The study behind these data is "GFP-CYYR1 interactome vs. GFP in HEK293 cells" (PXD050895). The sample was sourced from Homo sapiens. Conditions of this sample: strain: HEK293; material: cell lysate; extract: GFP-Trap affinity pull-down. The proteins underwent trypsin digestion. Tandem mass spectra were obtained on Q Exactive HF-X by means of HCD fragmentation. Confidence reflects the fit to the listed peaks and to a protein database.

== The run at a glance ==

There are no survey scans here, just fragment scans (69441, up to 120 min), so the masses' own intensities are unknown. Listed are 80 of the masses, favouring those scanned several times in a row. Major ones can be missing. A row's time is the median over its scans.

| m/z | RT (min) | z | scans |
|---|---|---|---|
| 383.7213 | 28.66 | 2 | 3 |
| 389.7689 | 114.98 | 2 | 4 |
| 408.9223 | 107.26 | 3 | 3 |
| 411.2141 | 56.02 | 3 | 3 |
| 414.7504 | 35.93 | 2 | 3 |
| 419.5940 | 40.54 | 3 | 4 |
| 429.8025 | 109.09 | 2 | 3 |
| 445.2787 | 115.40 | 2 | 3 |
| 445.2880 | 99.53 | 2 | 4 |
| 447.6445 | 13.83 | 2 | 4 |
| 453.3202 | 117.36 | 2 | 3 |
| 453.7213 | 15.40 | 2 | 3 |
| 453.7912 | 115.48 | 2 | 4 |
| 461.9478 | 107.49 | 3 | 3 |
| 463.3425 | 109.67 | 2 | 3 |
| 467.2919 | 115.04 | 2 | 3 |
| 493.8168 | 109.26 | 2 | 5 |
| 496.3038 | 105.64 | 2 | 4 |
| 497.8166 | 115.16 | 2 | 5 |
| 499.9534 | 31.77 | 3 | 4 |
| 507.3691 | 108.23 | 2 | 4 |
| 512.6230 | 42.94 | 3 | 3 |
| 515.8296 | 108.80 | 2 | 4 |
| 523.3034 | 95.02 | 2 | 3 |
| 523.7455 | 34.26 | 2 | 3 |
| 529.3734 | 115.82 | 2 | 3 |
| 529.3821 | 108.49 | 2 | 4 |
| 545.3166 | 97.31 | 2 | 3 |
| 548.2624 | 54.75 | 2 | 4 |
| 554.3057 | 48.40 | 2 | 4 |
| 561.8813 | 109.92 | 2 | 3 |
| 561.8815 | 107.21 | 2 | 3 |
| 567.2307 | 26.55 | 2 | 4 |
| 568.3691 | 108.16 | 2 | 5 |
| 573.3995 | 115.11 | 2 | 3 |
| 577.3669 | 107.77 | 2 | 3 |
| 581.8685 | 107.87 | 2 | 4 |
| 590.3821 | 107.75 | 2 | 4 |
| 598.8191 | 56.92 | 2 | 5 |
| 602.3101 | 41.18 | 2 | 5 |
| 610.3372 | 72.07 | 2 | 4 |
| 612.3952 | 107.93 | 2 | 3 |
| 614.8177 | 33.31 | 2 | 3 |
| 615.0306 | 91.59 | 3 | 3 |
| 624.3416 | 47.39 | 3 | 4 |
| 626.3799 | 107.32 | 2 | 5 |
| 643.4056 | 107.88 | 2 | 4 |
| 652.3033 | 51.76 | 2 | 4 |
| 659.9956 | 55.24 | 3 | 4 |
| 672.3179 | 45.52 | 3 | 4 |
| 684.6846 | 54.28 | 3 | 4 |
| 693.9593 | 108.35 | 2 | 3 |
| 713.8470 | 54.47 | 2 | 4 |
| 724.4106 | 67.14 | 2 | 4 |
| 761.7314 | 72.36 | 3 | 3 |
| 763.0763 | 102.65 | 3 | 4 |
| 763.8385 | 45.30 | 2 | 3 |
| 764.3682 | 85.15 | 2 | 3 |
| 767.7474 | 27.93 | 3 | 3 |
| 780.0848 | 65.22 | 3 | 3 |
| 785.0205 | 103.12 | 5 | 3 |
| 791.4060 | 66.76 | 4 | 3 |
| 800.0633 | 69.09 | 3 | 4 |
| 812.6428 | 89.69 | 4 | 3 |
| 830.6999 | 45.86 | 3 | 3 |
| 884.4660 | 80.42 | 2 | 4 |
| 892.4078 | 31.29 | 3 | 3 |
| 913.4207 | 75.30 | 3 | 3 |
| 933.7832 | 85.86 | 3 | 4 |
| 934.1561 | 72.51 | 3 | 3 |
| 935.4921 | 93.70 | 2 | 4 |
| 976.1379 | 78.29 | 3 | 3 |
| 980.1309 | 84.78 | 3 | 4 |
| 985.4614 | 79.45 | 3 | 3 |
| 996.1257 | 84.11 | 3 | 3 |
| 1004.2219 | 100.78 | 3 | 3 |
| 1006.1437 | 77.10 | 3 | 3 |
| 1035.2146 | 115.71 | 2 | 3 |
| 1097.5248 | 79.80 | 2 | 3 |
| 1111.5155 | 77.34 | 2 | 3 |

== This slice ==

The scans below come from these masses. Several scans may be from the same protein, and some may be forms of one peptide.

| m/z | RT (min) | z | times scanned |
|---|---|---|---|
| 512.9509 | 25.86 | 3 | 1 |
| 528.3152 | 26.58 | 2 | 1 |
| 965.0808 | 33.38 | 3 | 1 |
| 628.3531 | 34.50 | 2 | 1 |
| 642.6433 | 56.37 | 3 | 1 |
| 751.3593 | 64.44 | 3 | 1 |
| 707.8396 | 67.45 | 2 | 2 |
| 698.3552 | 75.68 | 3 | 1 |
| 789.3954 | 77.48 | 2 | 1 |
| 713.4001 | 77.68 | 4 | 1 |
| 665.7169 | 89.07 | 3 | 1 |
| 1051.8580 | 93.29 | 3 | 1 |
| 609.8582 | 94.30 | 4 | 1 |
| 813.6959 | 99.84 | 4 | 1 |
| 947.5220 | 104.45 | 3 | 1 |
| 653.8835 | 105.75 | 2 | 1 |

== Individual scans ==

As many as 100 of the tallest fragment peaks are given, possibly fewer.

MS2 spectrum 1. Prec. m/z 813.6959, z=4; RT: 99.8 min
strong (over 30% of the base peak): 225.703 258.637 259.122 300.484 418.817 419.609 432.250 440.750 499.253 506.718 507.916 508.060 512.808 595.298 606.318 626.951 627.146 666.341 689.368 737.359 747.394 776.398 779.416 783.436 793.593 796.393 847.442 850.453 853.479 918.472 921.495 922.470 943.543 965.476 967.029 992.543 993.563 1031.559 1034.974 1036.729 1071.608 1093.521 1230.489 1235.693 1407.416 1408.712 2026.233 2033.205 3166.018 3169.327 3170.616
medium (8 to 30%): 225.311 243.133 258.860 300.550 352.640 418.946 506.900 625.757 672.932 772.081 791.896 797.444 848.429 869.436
What it could be:
1. (pyro)-QATKDAGTIAGLNVLRIINEPTAAAIAYGLDK | highly likely
Ions assigned: y8 = 850.453; b20^2+ = 1031.559; y6 = 666.341; y7 = 779.416; y5 = 595.298; y9 = 921.495; b19^2+ = 967.029; b10-H2O = 922.470; y10 = 992.543; y4 = 432.250; y20^2+ = 1071.608; b11^2+ = 499.253; b17^2+ = 853.479; b9 = 869.436

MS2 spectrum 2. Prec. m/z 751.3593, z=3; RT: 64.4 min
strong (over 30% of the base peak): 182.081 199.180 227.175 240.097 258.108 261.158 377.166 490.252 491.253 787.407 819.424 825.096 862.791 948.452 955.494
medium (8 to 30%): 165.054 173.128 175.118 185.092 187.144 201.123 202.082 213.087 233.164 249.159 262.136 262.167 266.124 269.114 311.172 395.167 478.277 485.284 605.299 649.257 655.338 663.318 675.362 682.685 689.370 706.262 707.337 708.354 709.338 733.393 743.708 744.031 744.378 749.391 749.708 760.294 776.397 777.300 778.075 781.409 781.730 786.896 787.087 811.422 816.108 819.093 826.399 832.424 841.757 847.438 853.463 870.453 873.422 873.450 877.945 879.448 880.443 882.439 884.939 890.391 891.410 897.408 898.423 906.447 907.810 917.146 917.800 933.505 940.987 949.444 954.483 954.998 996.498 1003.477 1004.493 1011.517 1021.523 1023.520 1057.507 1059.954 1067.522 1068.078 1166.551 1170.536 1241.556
What it could be:
1. EQVPSLGSNVACGLAYTDYHK | highly likely
Ions assigned: b2 = 258.108; b2-H2O = 240.097; y18^2+ = 948.452; y7 = 897.408; y17-NH3^2+ = 891.410; y11 = 1241.556; b10 = 1011.517; y10 = 1170.536; y9 = 1067.522; y5 = 663.318

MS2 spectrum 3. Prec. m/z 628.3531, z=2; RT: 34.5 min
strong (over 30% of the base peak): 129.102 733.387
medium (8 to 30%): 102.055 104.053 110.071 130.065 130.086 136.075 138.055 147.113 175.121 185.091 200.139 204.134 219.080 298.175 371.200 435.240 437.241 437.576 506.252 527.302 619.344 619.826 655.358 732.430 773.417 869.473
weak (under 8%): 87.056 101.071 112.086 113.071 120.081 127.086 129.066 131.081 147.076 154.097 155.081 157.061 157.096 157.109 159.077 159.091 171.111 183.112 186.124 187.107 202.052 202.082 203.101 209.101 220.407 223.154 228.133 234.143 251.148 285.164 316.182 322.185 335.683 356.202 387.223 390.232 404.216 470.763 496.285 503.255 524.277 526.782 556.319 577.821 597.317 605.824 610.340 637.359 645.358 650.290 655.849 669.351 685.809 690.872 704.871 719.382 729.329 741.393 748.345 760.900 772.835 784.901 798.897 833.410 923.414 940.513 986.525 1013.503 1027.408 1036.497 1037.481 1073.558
What it could be:
1. TTLAHIIASNSK | almost certain
Ions assigned: y1-H2O = 129.102; imm. H = 110.071; y6 = 619.344; y1 = 147.113; precursor-NH3^2+ = 619.826; y1-NH3 = 130.086; y7 = 732.430; y10^2+ = 527.302; b3-H2O = 298.175; y8^2+ = 435.240; y8 = 869.473; y5 = 506.252; b2-H2O = 185.091; b2 = 203.101; b5 = 524.277; b6 = 637.359; y2 = 234.143; y9 = 940.513; imm. N = 87.056; b3 = 316.182; y9^2+ = 470.763; a5 = 496.285; y11^2+ = 577.821; internal LAH = 322.185; b4 = 387.223
Likely co-fragmented peptide: RSVNVNAASGGVQNSGIVR [z=3] - b5 = 556.319; y6 = 645.358; b7 = 741.393; y7 = 773.417; y10 = 986.525; b11 = 1013.503; y11 = 1073.558

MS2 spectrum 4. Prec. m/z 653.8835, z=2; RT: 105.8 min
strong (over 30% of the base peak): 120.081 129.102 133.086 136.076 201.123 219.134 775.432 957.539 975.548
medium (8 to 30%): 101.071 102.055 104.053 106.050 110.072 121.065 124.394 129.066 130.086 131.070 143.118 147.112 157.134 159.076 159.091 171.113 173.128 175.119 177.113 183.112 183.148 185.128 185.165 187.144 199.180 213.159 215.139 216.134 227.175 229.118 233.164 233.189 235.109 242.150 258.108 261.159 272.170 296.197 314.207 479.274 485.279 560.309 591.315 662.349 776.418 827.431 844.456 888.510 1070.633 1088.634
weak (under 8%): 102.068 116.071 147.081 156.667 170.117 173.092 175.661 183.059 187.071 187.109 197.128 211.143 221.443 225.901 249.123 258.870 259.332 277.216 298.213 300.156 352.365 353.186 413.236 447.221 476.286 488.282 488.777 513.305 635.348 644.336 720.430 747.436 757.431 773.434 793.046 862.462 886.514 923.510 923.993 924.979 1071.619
What it could be:
1. SKFLDALISLLS | almost certain
Ions assigned: imm. F = 120.081; y2 = 219.134; y2-H2O = 201.123; b7 = 775.432; b9-H2O = 957.539; b9 = 975.548; b10 = 1088.634; y3-H2O = 314.207; b2 = 216.134; b8 = 888.510; b9-H2O^2+ = 479.274; b6 = 662.349; b10-H2O = 1070.633; y1 = 106.050; b5 = 591.315; b7-H2O = 757.431; b4 = 476.286; b10-NH3 = 1071.619; b9^2+ = 488.282; internal LDA = 300.156; internal LDAL = 413.236; internal ALI = 298.213; a7 = 747.436; internal FLDA = 447.221; b6-H2O = 644.336

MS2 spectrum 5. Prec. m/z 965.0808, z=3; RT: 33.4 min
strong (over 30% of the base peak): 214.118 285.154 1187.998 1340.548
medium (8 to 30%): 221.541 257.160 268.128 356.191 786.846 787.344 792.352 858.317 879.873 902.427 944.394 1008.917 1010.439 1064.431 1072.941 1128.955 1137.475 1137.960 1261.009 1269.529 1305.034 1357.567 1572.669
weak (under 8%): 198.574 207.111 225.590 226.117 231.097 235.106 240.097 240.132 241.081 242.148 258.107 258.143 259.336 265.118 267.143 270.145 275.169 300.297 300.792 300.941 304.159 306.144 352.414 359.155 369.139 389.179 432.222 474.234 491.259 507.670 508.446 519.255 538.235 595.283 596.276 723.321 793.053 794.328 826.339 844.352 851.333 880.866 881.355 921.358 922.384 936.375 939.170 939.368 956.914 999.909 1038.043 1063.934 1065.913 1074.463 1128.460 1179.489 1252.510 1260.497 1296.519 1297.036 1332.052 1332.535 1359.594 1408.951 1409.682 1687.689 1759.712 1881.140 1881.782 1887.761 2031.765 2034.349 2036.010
What it could be:
1. GNEPVYTSTQEDCINSCCSTKNISGDK | about even
Ions assigned: b22^2+ = 1187.998; y11-H2O = 1137.475; y15 = 1572.669; y15^2+ iso1 = 787.344; y15^2+ = 786.846; y16 = 1687.689; b22-NH3^2+ = 1179.489; y16^2+ = 844.352; y24^2+ = 1297.036; b19 = 2031.765

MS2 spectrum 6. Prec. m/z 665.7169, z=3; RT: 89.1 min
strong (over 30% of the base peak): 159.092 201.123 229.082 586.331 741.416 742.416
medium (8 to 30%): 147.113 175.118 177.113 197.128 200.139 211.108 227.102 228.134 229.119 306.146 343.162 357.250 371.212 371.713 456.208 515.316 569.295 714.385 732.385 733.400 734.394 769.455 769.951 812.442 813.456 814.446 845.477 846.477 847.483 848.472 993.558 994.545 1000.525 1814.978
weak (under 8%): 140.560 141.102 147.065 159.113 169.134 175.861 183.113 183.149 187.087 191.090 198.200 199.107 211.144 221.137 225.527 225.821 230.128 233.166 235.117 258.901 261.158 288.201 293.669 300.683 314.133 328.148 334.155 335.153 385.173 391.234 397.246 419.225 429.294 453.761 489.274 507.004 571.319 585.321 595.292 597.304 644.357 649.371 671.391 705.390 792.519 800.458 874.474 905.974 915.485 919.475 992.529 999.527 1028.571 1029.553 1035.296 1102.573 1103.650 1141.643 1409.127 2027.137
What it could be: no peptide assigned

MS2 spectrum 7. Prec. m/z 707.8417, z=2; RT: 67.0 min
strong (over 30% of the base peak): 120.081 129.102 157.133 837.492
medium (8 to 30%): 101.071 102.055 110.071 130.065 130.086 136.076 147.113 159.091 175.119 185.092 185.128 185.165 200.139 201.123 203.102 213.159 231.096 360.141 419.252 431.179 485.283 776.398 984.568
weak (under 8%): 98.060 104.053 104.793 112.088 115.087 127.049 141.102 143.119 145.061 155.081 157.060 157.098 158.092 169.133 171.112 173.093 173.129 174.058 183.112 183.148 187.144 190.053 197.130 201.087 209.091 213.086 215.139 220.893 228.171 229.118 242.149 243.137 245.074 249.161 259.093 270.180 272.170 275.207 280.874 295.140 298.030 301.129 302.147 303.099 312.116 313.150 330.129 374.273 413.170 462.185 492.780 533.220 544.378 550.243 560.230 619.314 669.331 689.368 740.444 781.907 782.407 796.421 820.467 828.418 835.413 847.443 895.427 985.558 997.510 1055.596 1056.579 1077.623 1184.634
What it could be: no peptide assigned
A peptide near this m/z would explain some peaks: TEEAFPGGPLGALR [z=2] - y1 = 175.119; b2 = 231.096; b3 = 360.141; b4 = 431.179; y8 = 740.444; y9 = 837.492; y10 = 984.568; y11 = 1055.596; y12 = 1184.634

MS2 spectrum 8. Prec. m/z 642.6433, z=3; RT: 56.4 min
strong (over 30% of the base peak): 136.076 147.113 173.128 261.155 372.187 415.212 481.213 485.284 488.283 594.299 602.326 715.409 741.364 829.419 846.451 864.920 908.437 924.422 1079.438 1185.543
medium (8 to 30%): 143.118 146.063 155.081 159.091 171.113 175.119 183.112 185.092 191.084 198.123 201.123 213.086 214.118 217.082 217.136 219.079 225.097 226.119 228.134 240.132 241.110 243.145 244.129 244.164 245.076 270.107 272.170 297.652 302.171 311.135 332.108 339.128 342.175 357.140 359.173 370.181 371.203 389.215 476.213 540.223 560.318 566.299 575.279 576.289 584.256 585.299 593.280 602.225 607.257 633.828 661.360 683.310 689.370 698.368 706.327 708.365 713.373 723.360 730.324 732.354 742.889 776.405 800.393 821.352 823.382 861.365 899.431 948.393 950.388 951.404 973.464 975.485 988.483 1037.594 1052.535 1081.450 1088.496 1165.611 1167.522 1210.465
What it could be:
1. HSQQLFPDGSPGDQWVK | almost certain
Ions assigned: b5 = 594.299; y7 = 829.419; b4 = 481.213; b6 = 741.364; y1 = 147.113; y7^2+ = 415.212; y11 = 1185.543; internal QLF = 389.215; y11^2+ = 593.280; internal PDG = 270.107; y9 = 973.464; y4 = 560.318; internal PDGS = 357.140; y10 = 1088.496; b4^2+ = 241.110; a5 = 566.299; b2 = 225.097; a6 = 713.373; imm. W = 159.091; internal PGDQWV = 683.310; b5^2+ = 297.652; y8-NH3 = 899.431; y13^2+ = 723.360; b5-H2O = 576.289

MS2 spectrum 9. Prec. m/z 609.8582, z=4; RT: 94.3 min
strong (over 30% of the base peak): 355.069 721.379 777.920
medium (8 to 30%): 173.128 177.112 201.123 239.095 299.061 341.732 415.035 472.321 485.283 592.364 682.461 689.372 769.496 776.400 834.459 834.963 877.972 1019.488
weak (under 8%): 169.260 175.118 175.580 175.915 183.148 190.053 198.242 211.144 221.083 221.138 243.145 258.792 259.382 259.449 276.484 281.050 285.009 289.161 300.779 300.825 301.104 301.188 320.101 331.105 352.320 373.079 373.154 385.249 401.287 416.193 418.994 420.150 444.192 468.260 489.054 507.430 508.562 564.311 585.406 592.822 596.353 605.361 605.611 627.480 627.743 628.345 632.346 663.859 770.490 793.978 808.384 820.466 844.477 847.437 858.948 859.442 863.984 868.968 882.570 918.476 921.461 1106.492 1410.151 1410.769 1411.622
What it could be:
1. RAPSIALGFRDAADLLSPLALLR | almost certain
Ions assigned: b14^2+ = 721.379; b15^2+ = 777.920; y6 = 682.461; y7 = 769.496; y6^2+ = 341.732; b16^2+ iso1 = 834.963; y4 = 472.321; b16^2+ = 834.459; b17^2+ = 877.972; y5 = 585.406; b17-H2O^2+ = 868.968; y1 = 175.118; y3 = 401.287; y7^2+ = 385.249; b11^2+ = 592.822; b6 = 596.353; b12^2+ = 628.345; precursor-NH3^4+ = 605.611; precursor-H2O^4+ = 605.361; y8 = 882.570; b13^2+ = 663.859

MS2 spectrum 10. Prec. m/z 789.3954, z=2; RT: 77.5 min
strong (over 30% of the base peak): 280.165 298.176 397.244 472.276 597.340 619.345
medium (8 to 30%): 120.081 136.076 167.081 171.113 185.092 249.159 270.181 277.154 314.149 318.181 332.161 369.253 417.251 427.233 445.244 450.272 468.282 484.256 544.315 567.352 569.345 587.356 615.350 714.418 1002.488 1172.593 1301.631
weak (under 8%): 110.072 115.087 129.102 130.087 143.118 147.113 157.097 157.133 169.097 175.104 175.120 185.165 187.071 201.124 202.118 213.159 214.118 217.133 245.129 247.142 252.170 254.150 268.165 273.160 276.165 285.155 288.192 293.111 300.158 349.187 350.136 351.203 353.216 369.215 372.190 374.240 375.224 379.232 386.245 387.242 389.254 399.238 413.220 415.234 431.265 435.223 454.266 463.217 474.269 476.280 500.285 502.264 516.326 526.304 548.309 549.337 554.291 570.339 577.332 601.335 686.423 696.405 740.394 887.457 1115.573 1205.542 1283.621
What it could be:
1. LYEGIDFYTSITR | almost certain
Ions assigned: imm. F = 120.081; a2 = 249.159; imm. Y = 136.076; y8 = 1002.488; y10 = 1172.593; y11 = 1301.631; b2 = 277.154; y7 = 887.457; y6 = 740.394; y5 = 577.332; b4 = 463.217; y1 = 175.120; y4 = 476.280; y9 = 1115.573; y3 = 389.254; y11-H2O = 1283.621; y2 = 276.165; y7-H2O^2+ = 435.223

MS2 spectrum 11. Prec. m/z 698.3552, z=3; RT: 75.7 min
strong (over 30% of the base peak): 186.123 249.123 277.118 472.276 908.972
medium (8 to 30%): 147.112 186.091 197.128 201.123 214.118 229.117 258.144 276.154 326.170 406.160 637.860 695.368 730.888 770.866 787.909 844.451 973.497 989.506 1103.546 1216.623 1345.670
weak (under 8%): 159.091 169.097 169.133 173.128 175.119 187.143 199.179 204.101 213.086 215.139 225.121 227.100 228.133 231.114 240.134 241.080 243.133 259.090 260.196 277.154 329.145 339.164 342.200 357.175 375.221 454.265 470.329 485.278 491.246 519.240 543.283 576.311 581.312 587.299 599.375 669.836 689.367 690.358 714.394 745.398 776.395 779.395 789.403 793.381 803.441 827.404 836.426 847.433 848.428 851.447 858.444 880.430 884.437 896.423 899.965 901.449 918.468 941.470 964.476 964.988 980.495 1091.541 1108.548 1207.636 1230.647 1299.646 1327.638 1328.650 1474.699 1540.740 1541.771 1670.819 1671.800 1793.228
What it could be:
1. FEELNADLFRGTLDPVEK | almost certain
Ions assigned: a2 = 249.123; y4 = 472.276; b2 = 277.118; y16^2+ = 908.972; y2 = 276.154; y15^2+ = 844.451; y14^2+ = 787.909; b3 = 406.160; y2-H2O = 258.144; y1 = 147.112; y17^2+ = 973.497; internal PV = 197.128; y13^2+ = 730.888; y11^2+ = 637.860; internal LDP = 326.170; y12^2+ = 695.368; internal DL = 229.117; internal DL-CO = 201.123; internal PV-CO = 169.133; internal TL = 215.139; y16-H2O^2+ = 899.965; internal EE = 259.090; internal ELN-H2O = 339.164; y4-H2O = 454.265; y5 = 587.299; y14-NH3^2+ = 779.395; internal LN = 228.133; y17-H2O^2+ = 964.476; y3 = 375.221; y8 = 858.444; internal EL = 243.133; internal EL-H2O = 225.121; internal DP = 213.086; internal EE-H2O = 241.080; y10^2+ = 581.312; b4 = 519.240; a4 = 491.246; internal ELN = 357.175; internal TL-CO = 187.143
Likely co-fragmented peptide: NVDLLSDMVQEHDEPILK [z=3] - b2 = 214.118; y2 = 260.196; b3 = 329.145; y4 = 470.329; y5 = 599.375; y8 = 980.495

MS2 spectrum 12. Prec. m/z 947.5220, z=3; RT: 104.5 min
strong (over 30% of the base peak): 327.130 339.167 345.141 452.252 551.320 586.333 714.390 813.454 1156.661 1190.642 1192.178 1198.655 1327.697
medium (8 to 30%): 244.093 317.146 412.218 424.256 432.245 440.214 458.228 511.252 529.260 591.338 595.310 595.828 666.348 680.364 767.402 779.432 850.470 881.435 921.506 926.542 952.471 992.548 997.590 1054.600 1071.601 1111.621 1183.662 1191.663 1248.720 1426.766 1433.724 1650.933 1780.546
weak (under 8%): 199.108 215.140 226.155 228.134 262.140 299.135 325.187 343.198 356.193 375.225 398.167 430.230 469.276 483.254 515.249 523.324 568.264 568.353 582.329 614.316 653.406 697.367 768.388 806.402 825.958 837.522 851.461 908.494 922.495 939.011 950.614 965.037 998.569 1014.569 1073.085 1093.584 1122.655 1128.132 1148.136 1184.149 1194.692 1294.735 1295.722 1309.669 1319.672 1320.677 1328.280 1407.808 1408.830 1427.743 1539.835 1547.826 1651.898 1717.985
Relative to scan 1, this peptide measures about 411.21 Da lighter. Shared peaks include that scan's y4, y5, y6, y7, y8, y9, y10 and y20^2+. Shifted by that mass, divided by the ion's charge: scan 1's b9 to 458.228 (b5 here), b20^2+ to 825.958 (b16^2+ here).
What it could be:
1. DAGTIAGLNVLRIINEPTAAAIAYGLDK | almost certain
Ions assigned: y9-H2O^2+ = 452.252; b4-H2O = 327.130; y23^2+ = 1192.178; y22^2+ = 1156.661; b4 = 345.141; y12 = 1190.642; b5-H2O = 440.214; y6 = 666.348; y5 = 595.310; b3 = 244.093; y4 = 432.245; y24^2+ = 1248.720; y14 = 1433.724; y8 = 850.470; y9 = 921.506; y20^2+ = 1071.601; b6-H2O = 511.252; y7 = 779.432; internal PTAAA = 412.218; y12^2+ = 595.828; b12^2+ = 591.338; y23-NH3^2+ = 1183.662; y10 = 992.548; b5 = 458.228; b16 = 1650.933; b6 = 529.260; a4 = 317.146; y2 = 262.140; y21^2+ = 1128.132; internal AGLN = 356.193; y11 = 1093.584; y17^2+ = 908.494; y18^2+ = 965.037; internal LN = 228.134; y19^2+ = 1014.569; b13 = 1294.735; y3 = 375.225; b14 = 1407.808; y22-NH3^2+ = 1148.136; y13 iso1 = 1320.677; b12-H2O^2+ = 582.329; a5 = 430.230; b7-H2O = 568.264; internal PT = 199.108; b16^2+ = 825.958; y13 = 1319.672; internal AGTI = 343.198; internal TI = 215.140

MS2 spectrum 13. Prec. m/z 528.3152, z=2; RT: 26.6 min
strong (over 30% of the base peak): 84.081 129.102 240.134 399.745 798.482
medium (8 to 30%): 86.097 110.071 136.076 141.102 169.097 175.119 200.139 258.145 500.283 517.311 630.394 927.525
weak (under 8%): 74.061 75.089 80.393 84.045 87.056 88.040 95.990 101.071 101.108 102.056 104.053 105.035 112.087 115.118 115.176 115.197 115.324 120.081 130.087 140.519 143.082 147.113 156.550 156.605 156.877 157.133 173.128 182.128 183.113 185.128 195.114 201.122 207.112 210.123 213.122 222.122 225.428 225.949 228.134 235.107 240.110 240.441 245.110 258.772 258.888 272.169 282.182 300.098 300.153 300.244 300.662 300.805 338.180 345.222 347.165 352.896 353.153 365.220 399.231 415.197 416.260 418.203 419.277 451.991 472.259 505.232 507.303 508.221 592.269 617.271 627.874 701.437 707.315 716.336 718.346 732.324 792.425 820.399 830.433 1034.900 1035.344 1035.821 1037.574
What it could be:
1. KEPALTAVAR | almost certain
Ions assigned: y8 = 798.482; imm. K-NH3 = 84.081; b2-H2O = 240.134; y8^2+ = 399.745; imm. L/I = 86.097; y1 = 175.119; y5 = 517.311; y6 = 630.394; b2 = 258.145; y5-NH3 = 500.283; y9 = 927.525; y7 = 701.437; a1 = 101.108; imm. E = 102.056; y4 = 416.260; imm. E-H2O = 84.045; y3 = 345.222; internal PAL = 282.182; imm. R-NH3 = 112.087; imm. T = 74.061; y4-NH3 = 399.231

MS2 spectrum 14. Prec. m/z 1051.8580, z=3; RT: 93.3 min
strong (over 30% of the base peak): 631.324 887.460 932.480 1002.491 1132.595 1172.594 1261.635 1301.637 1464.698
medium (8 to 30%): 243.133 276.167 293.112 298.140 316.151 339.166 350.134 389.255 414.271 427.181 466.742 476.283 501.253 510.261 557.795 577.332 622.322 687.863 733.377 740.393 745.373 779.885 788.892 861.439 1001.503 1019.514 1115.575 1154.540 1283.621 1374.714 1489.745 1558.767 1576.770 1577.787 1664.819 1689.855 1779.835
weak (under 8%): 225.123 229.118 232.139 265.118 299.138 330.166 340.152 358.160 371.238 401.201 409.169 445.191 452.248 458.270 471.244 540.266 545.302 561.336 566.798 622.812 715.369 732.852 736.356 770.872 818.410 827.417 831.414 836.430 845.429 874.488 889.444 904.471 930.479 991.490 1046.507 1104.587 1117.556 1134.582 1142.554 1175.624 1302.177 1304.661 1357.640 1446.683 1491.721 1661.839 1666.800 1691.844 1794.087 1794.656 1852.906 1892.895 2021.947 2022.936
Compared with scan 10, this peptide measures about 1575.78 Da heavier. Shared peaks include scan 10's y4, y5, y6, y7, y8, y9, y10 and y11. Moved by the same mass: scan 10's b2 to 1852.906 (b17 here).
What it could be:
1. RTLSSSTQASIEIDSLYEGIDFYTSITR | almost certain
Ions assigned: y10 = 1172.594; y8 = 1002.491; y12 = 1464.698; y11 = 1301.637; b12 = 1261.635; b11 = 1132.595; y7 = 887.460; b9 = 932.480; b12^2+ = 631.324; b10 = 1019.514; y6 = 740.393; y5 = 577.332; b8 = 861.439; y9 = 1115.575; y4 = 476.283; b11-H2O^2+ = 557.795; b10-H2O^2+ = 501.253; y2 = 276.167; b16 = 1689.855; b15-H2O^2+ = 779.885; b10-H2O = 1001.503; y13 = 1577.787; b13 = 1374.714; b15^2+ = 788.892; internal IDS-H2O = 298.140; b14 = 1489.745; y15 = 1779.835; internal YE = 293.112; internal IE = 243.133; b10^2+ = 510.261; b7 = 733.377; b13^2+ = 687.863; internal YEG = 350.134; y14 = 1664.819; b9^2+ = 466.742; b15-H2O = 1558.767; y11-H2O = 1283.621; b15 = 1576.770; b12-H2O^2+ = 622.322; b14^2+ = 745.373; internal IDS = 316.151; y3 = 389.255; internal SIE = 330.166; internal EID = 358.160; internal EID-H2O = 340.152; b16-H2O^2+ = 836.430; internal IE-H2O = 225.123; internal ASIE = 401.201; y17 iso1 = 2022.936; internal YT = 265.118; b3 = 371.238; b12-NH3^2+ = 622.812; b5 = 545.302; b4 = 458.270; b16^2+ = 845.429; b7-H2O = 715.369; internal IEID = 471.244; b11^2+ = 566.798; b17 = 1852.906; y12^2+ = 732.852; internal EIDS = 445.191; internal ID = 229.118; y16 = 1892.895; b18^2+ = 991.490; y17 = 2021.947; y12-H2O = 1446.683

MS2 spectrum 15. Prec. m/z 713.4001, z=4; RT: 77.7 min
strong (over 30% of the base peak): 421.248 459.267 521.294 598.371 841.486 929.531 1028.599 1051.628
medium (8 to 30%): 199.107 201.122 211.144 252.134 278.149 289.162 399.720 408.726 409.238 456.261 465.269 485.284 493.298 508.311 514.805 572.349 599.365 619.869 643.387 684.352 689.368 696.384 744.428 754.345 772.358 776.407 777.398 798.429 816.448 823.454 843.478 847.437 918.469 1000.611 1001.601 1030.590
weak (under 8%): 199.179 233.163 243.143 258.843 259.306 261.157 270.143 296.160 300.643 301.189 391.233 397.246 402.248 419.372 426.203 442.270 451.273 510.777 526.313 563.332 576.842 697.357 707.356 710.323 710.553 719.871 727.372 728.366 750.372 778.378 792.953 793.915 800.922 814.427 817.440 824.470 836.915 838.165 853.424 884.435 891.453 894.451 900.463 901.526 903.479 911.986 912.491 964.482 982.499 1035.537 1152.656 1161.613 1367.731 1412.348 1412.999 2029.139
What it could be:
1. RGHAVPPTLVPLMNGSATPLPTALGLGGR | almost certain
Ions assigned: y9 = 841.486; b5 = 521.294; y11 = 1051.628; b10 = 1028.599; y9^2+ = 421.248; y5 = 459.267; b9 = 929.531; b9^2+ = 465.269; internal PL = 211.144; b10^2+ = 514.805; b8 = 816.448; a5 = 493.298; a10 = 1000.611; y7 = 643.387; b8^2+ = 408.726; y6 = 572.349; b9-H2O^2+ = 456.261; b8-H2O^2+ = 399.720; b8-H2O = 798.429; y8 = 744.428; y3 = 289.162; internal PPTLV = 508.311; internal PT = 199.107; internal ATP-H2O = 252.134; internal PPT-H2O = 278.149; b12^2+ = 619.869; y12 = 1152.656; b9-NH3 = 912.491; internal ATP = 270.143; y9-NH3 = 824.470; y12^2+ = 576.842; y19-NH3^2+ = 903.479; y11^2+ = 526.313; y4 = 402.248; b11^2+ = 563.332; internal PPT = 296.160; y19^2+ = 911.986; b16^2+ = 814.427

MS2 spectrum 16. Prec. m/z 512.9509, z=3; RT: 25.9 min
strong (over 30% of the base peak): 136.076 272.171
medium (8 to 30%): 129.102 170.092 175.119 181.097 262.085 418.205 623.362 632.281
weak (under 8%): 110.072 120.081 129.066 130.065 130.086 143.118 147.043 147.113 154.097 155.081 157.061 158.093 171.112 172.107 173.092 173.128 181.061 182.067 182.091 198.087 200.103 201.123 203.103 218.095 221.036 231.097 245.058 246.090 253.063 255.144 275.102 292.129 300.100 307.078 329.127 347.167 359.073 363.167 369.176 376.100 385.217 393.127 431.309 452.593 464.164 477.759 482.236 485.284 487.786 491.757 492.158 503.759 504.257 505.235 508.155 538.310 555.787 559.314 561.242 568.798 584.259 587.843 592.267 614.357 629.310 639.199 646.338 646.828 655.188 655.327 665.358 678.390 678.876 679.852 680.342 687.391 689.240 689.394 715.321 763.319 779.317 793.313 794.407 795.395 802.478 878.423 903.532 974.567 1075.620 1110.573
What it could be:
1. YQAVTATLEEKRK | almost certain
Ions assigned: imm. Y = 136.076; y11^2+ = 623.362; y1-H2O = 129.102; y9^2+ = 538.310; y1 = 147.113; y12-NH3^2+ = 678.876; b2 = 292.129; internal TA-H2O = 155.081; internal QA-CO = 172.107; internal AV-CO = 143.118; internal VT-CO = 173.128; y1-NH3 = 130.086; internal QA = 200.103; y7 = 903.532; y10^2+ = 587.843; y5 = 689.394; internal AV = 171.112; y9 = 1075.620; internal VT = 201.123; b2-NH3 = 275.102; y6 = 802.478; y11-H2O^2+ = 614.357; y3 = 431.309; y8^2+ = 487.786; b3 = 363.167; y8 = 974.567; y12^2+ = 687.391; internal TA = 173.092; y12-H2O^2+ = 678.390
Likely co-fragmented peptide: NM(ox)MAACDPR [z=2] - y1 = 175.119; b2 = 262.085; y2 = 272.171; b3 = 393.127; b4 = 464.164; y5 = 561.242; y6 = 632.281; y7 = 763.319

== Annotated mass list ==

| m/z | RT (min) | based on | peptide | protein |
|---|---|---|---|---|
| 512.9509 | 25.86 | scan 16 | YQAVTATLEEKRK | RPL13A (or a close relative) |
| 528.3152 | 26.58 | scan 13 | KEPALTAVAR | a variant or close relative of IRF2BP2 |
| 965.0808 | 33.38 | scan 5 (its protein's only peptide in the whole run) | GNEPVYTSTQEDCINSCCSTKNISGDK (uncertain) | MANSC1, if the peptide is right (rests on one peptide) |
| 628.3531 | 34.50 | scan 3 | TTLAHIIASNSK | WRNIP1 |
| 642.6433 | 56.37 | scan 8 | HSQQLFPDGSPGDQWVK | DCP2 |
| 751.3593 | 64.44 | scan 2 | EQVPSLGSNVACGLAYTDYHK | ILVBL |
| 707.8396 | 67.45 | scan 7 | unknown | - |
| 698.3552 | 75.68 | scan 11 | FEELNADLFRGTLDPVEK | HSPA8 |
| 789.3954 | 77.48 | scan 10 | LYEGIDFYTSITR | HSPA8 (or a close relative) |
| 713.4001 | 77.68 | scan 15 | RGHAVPPTLVPLMNGSATPLPTALGLGGR | IRF2BP2 |
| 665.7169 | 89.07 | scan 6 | unknown | - |
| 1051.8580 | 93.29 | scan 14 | RTLSSSTQASIEIDSLYEGIDFYTSITR | HSPA8 |
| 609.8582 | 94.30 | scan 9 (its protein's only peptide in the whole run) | RAPSIALGFRDAADLLSPLALLR | MFSD10 (rests on one peptide) |
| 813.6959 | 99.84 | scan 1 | (pyro)-QATKDAGTIAGLNVLRIINEPTAAAIAYGLDK | HSPA8 |
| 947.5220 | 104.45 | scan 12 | DAGTIAGLNVLRIINEPTAAAIAYGLDK | HSPA8 |
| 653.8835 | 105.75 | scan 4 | SKFLDALISLLS | CDC45 |

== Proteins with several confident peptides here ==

- Scans 1, 10, 11, 12 and 14: 5 peptides of Heat shock cognate 71 kDa protein (HSPA8, P11142). These scans cover residues 156-187, 272-299 and 302-319 of its 646 residues. 1 of the peptides could also come from a close relative.
- Scans 13 and 15: 2 peptides of Interferon regulatory factor 2-binding protein 2 (IRF2BP2, Q7Z5L9) or of its close relatives.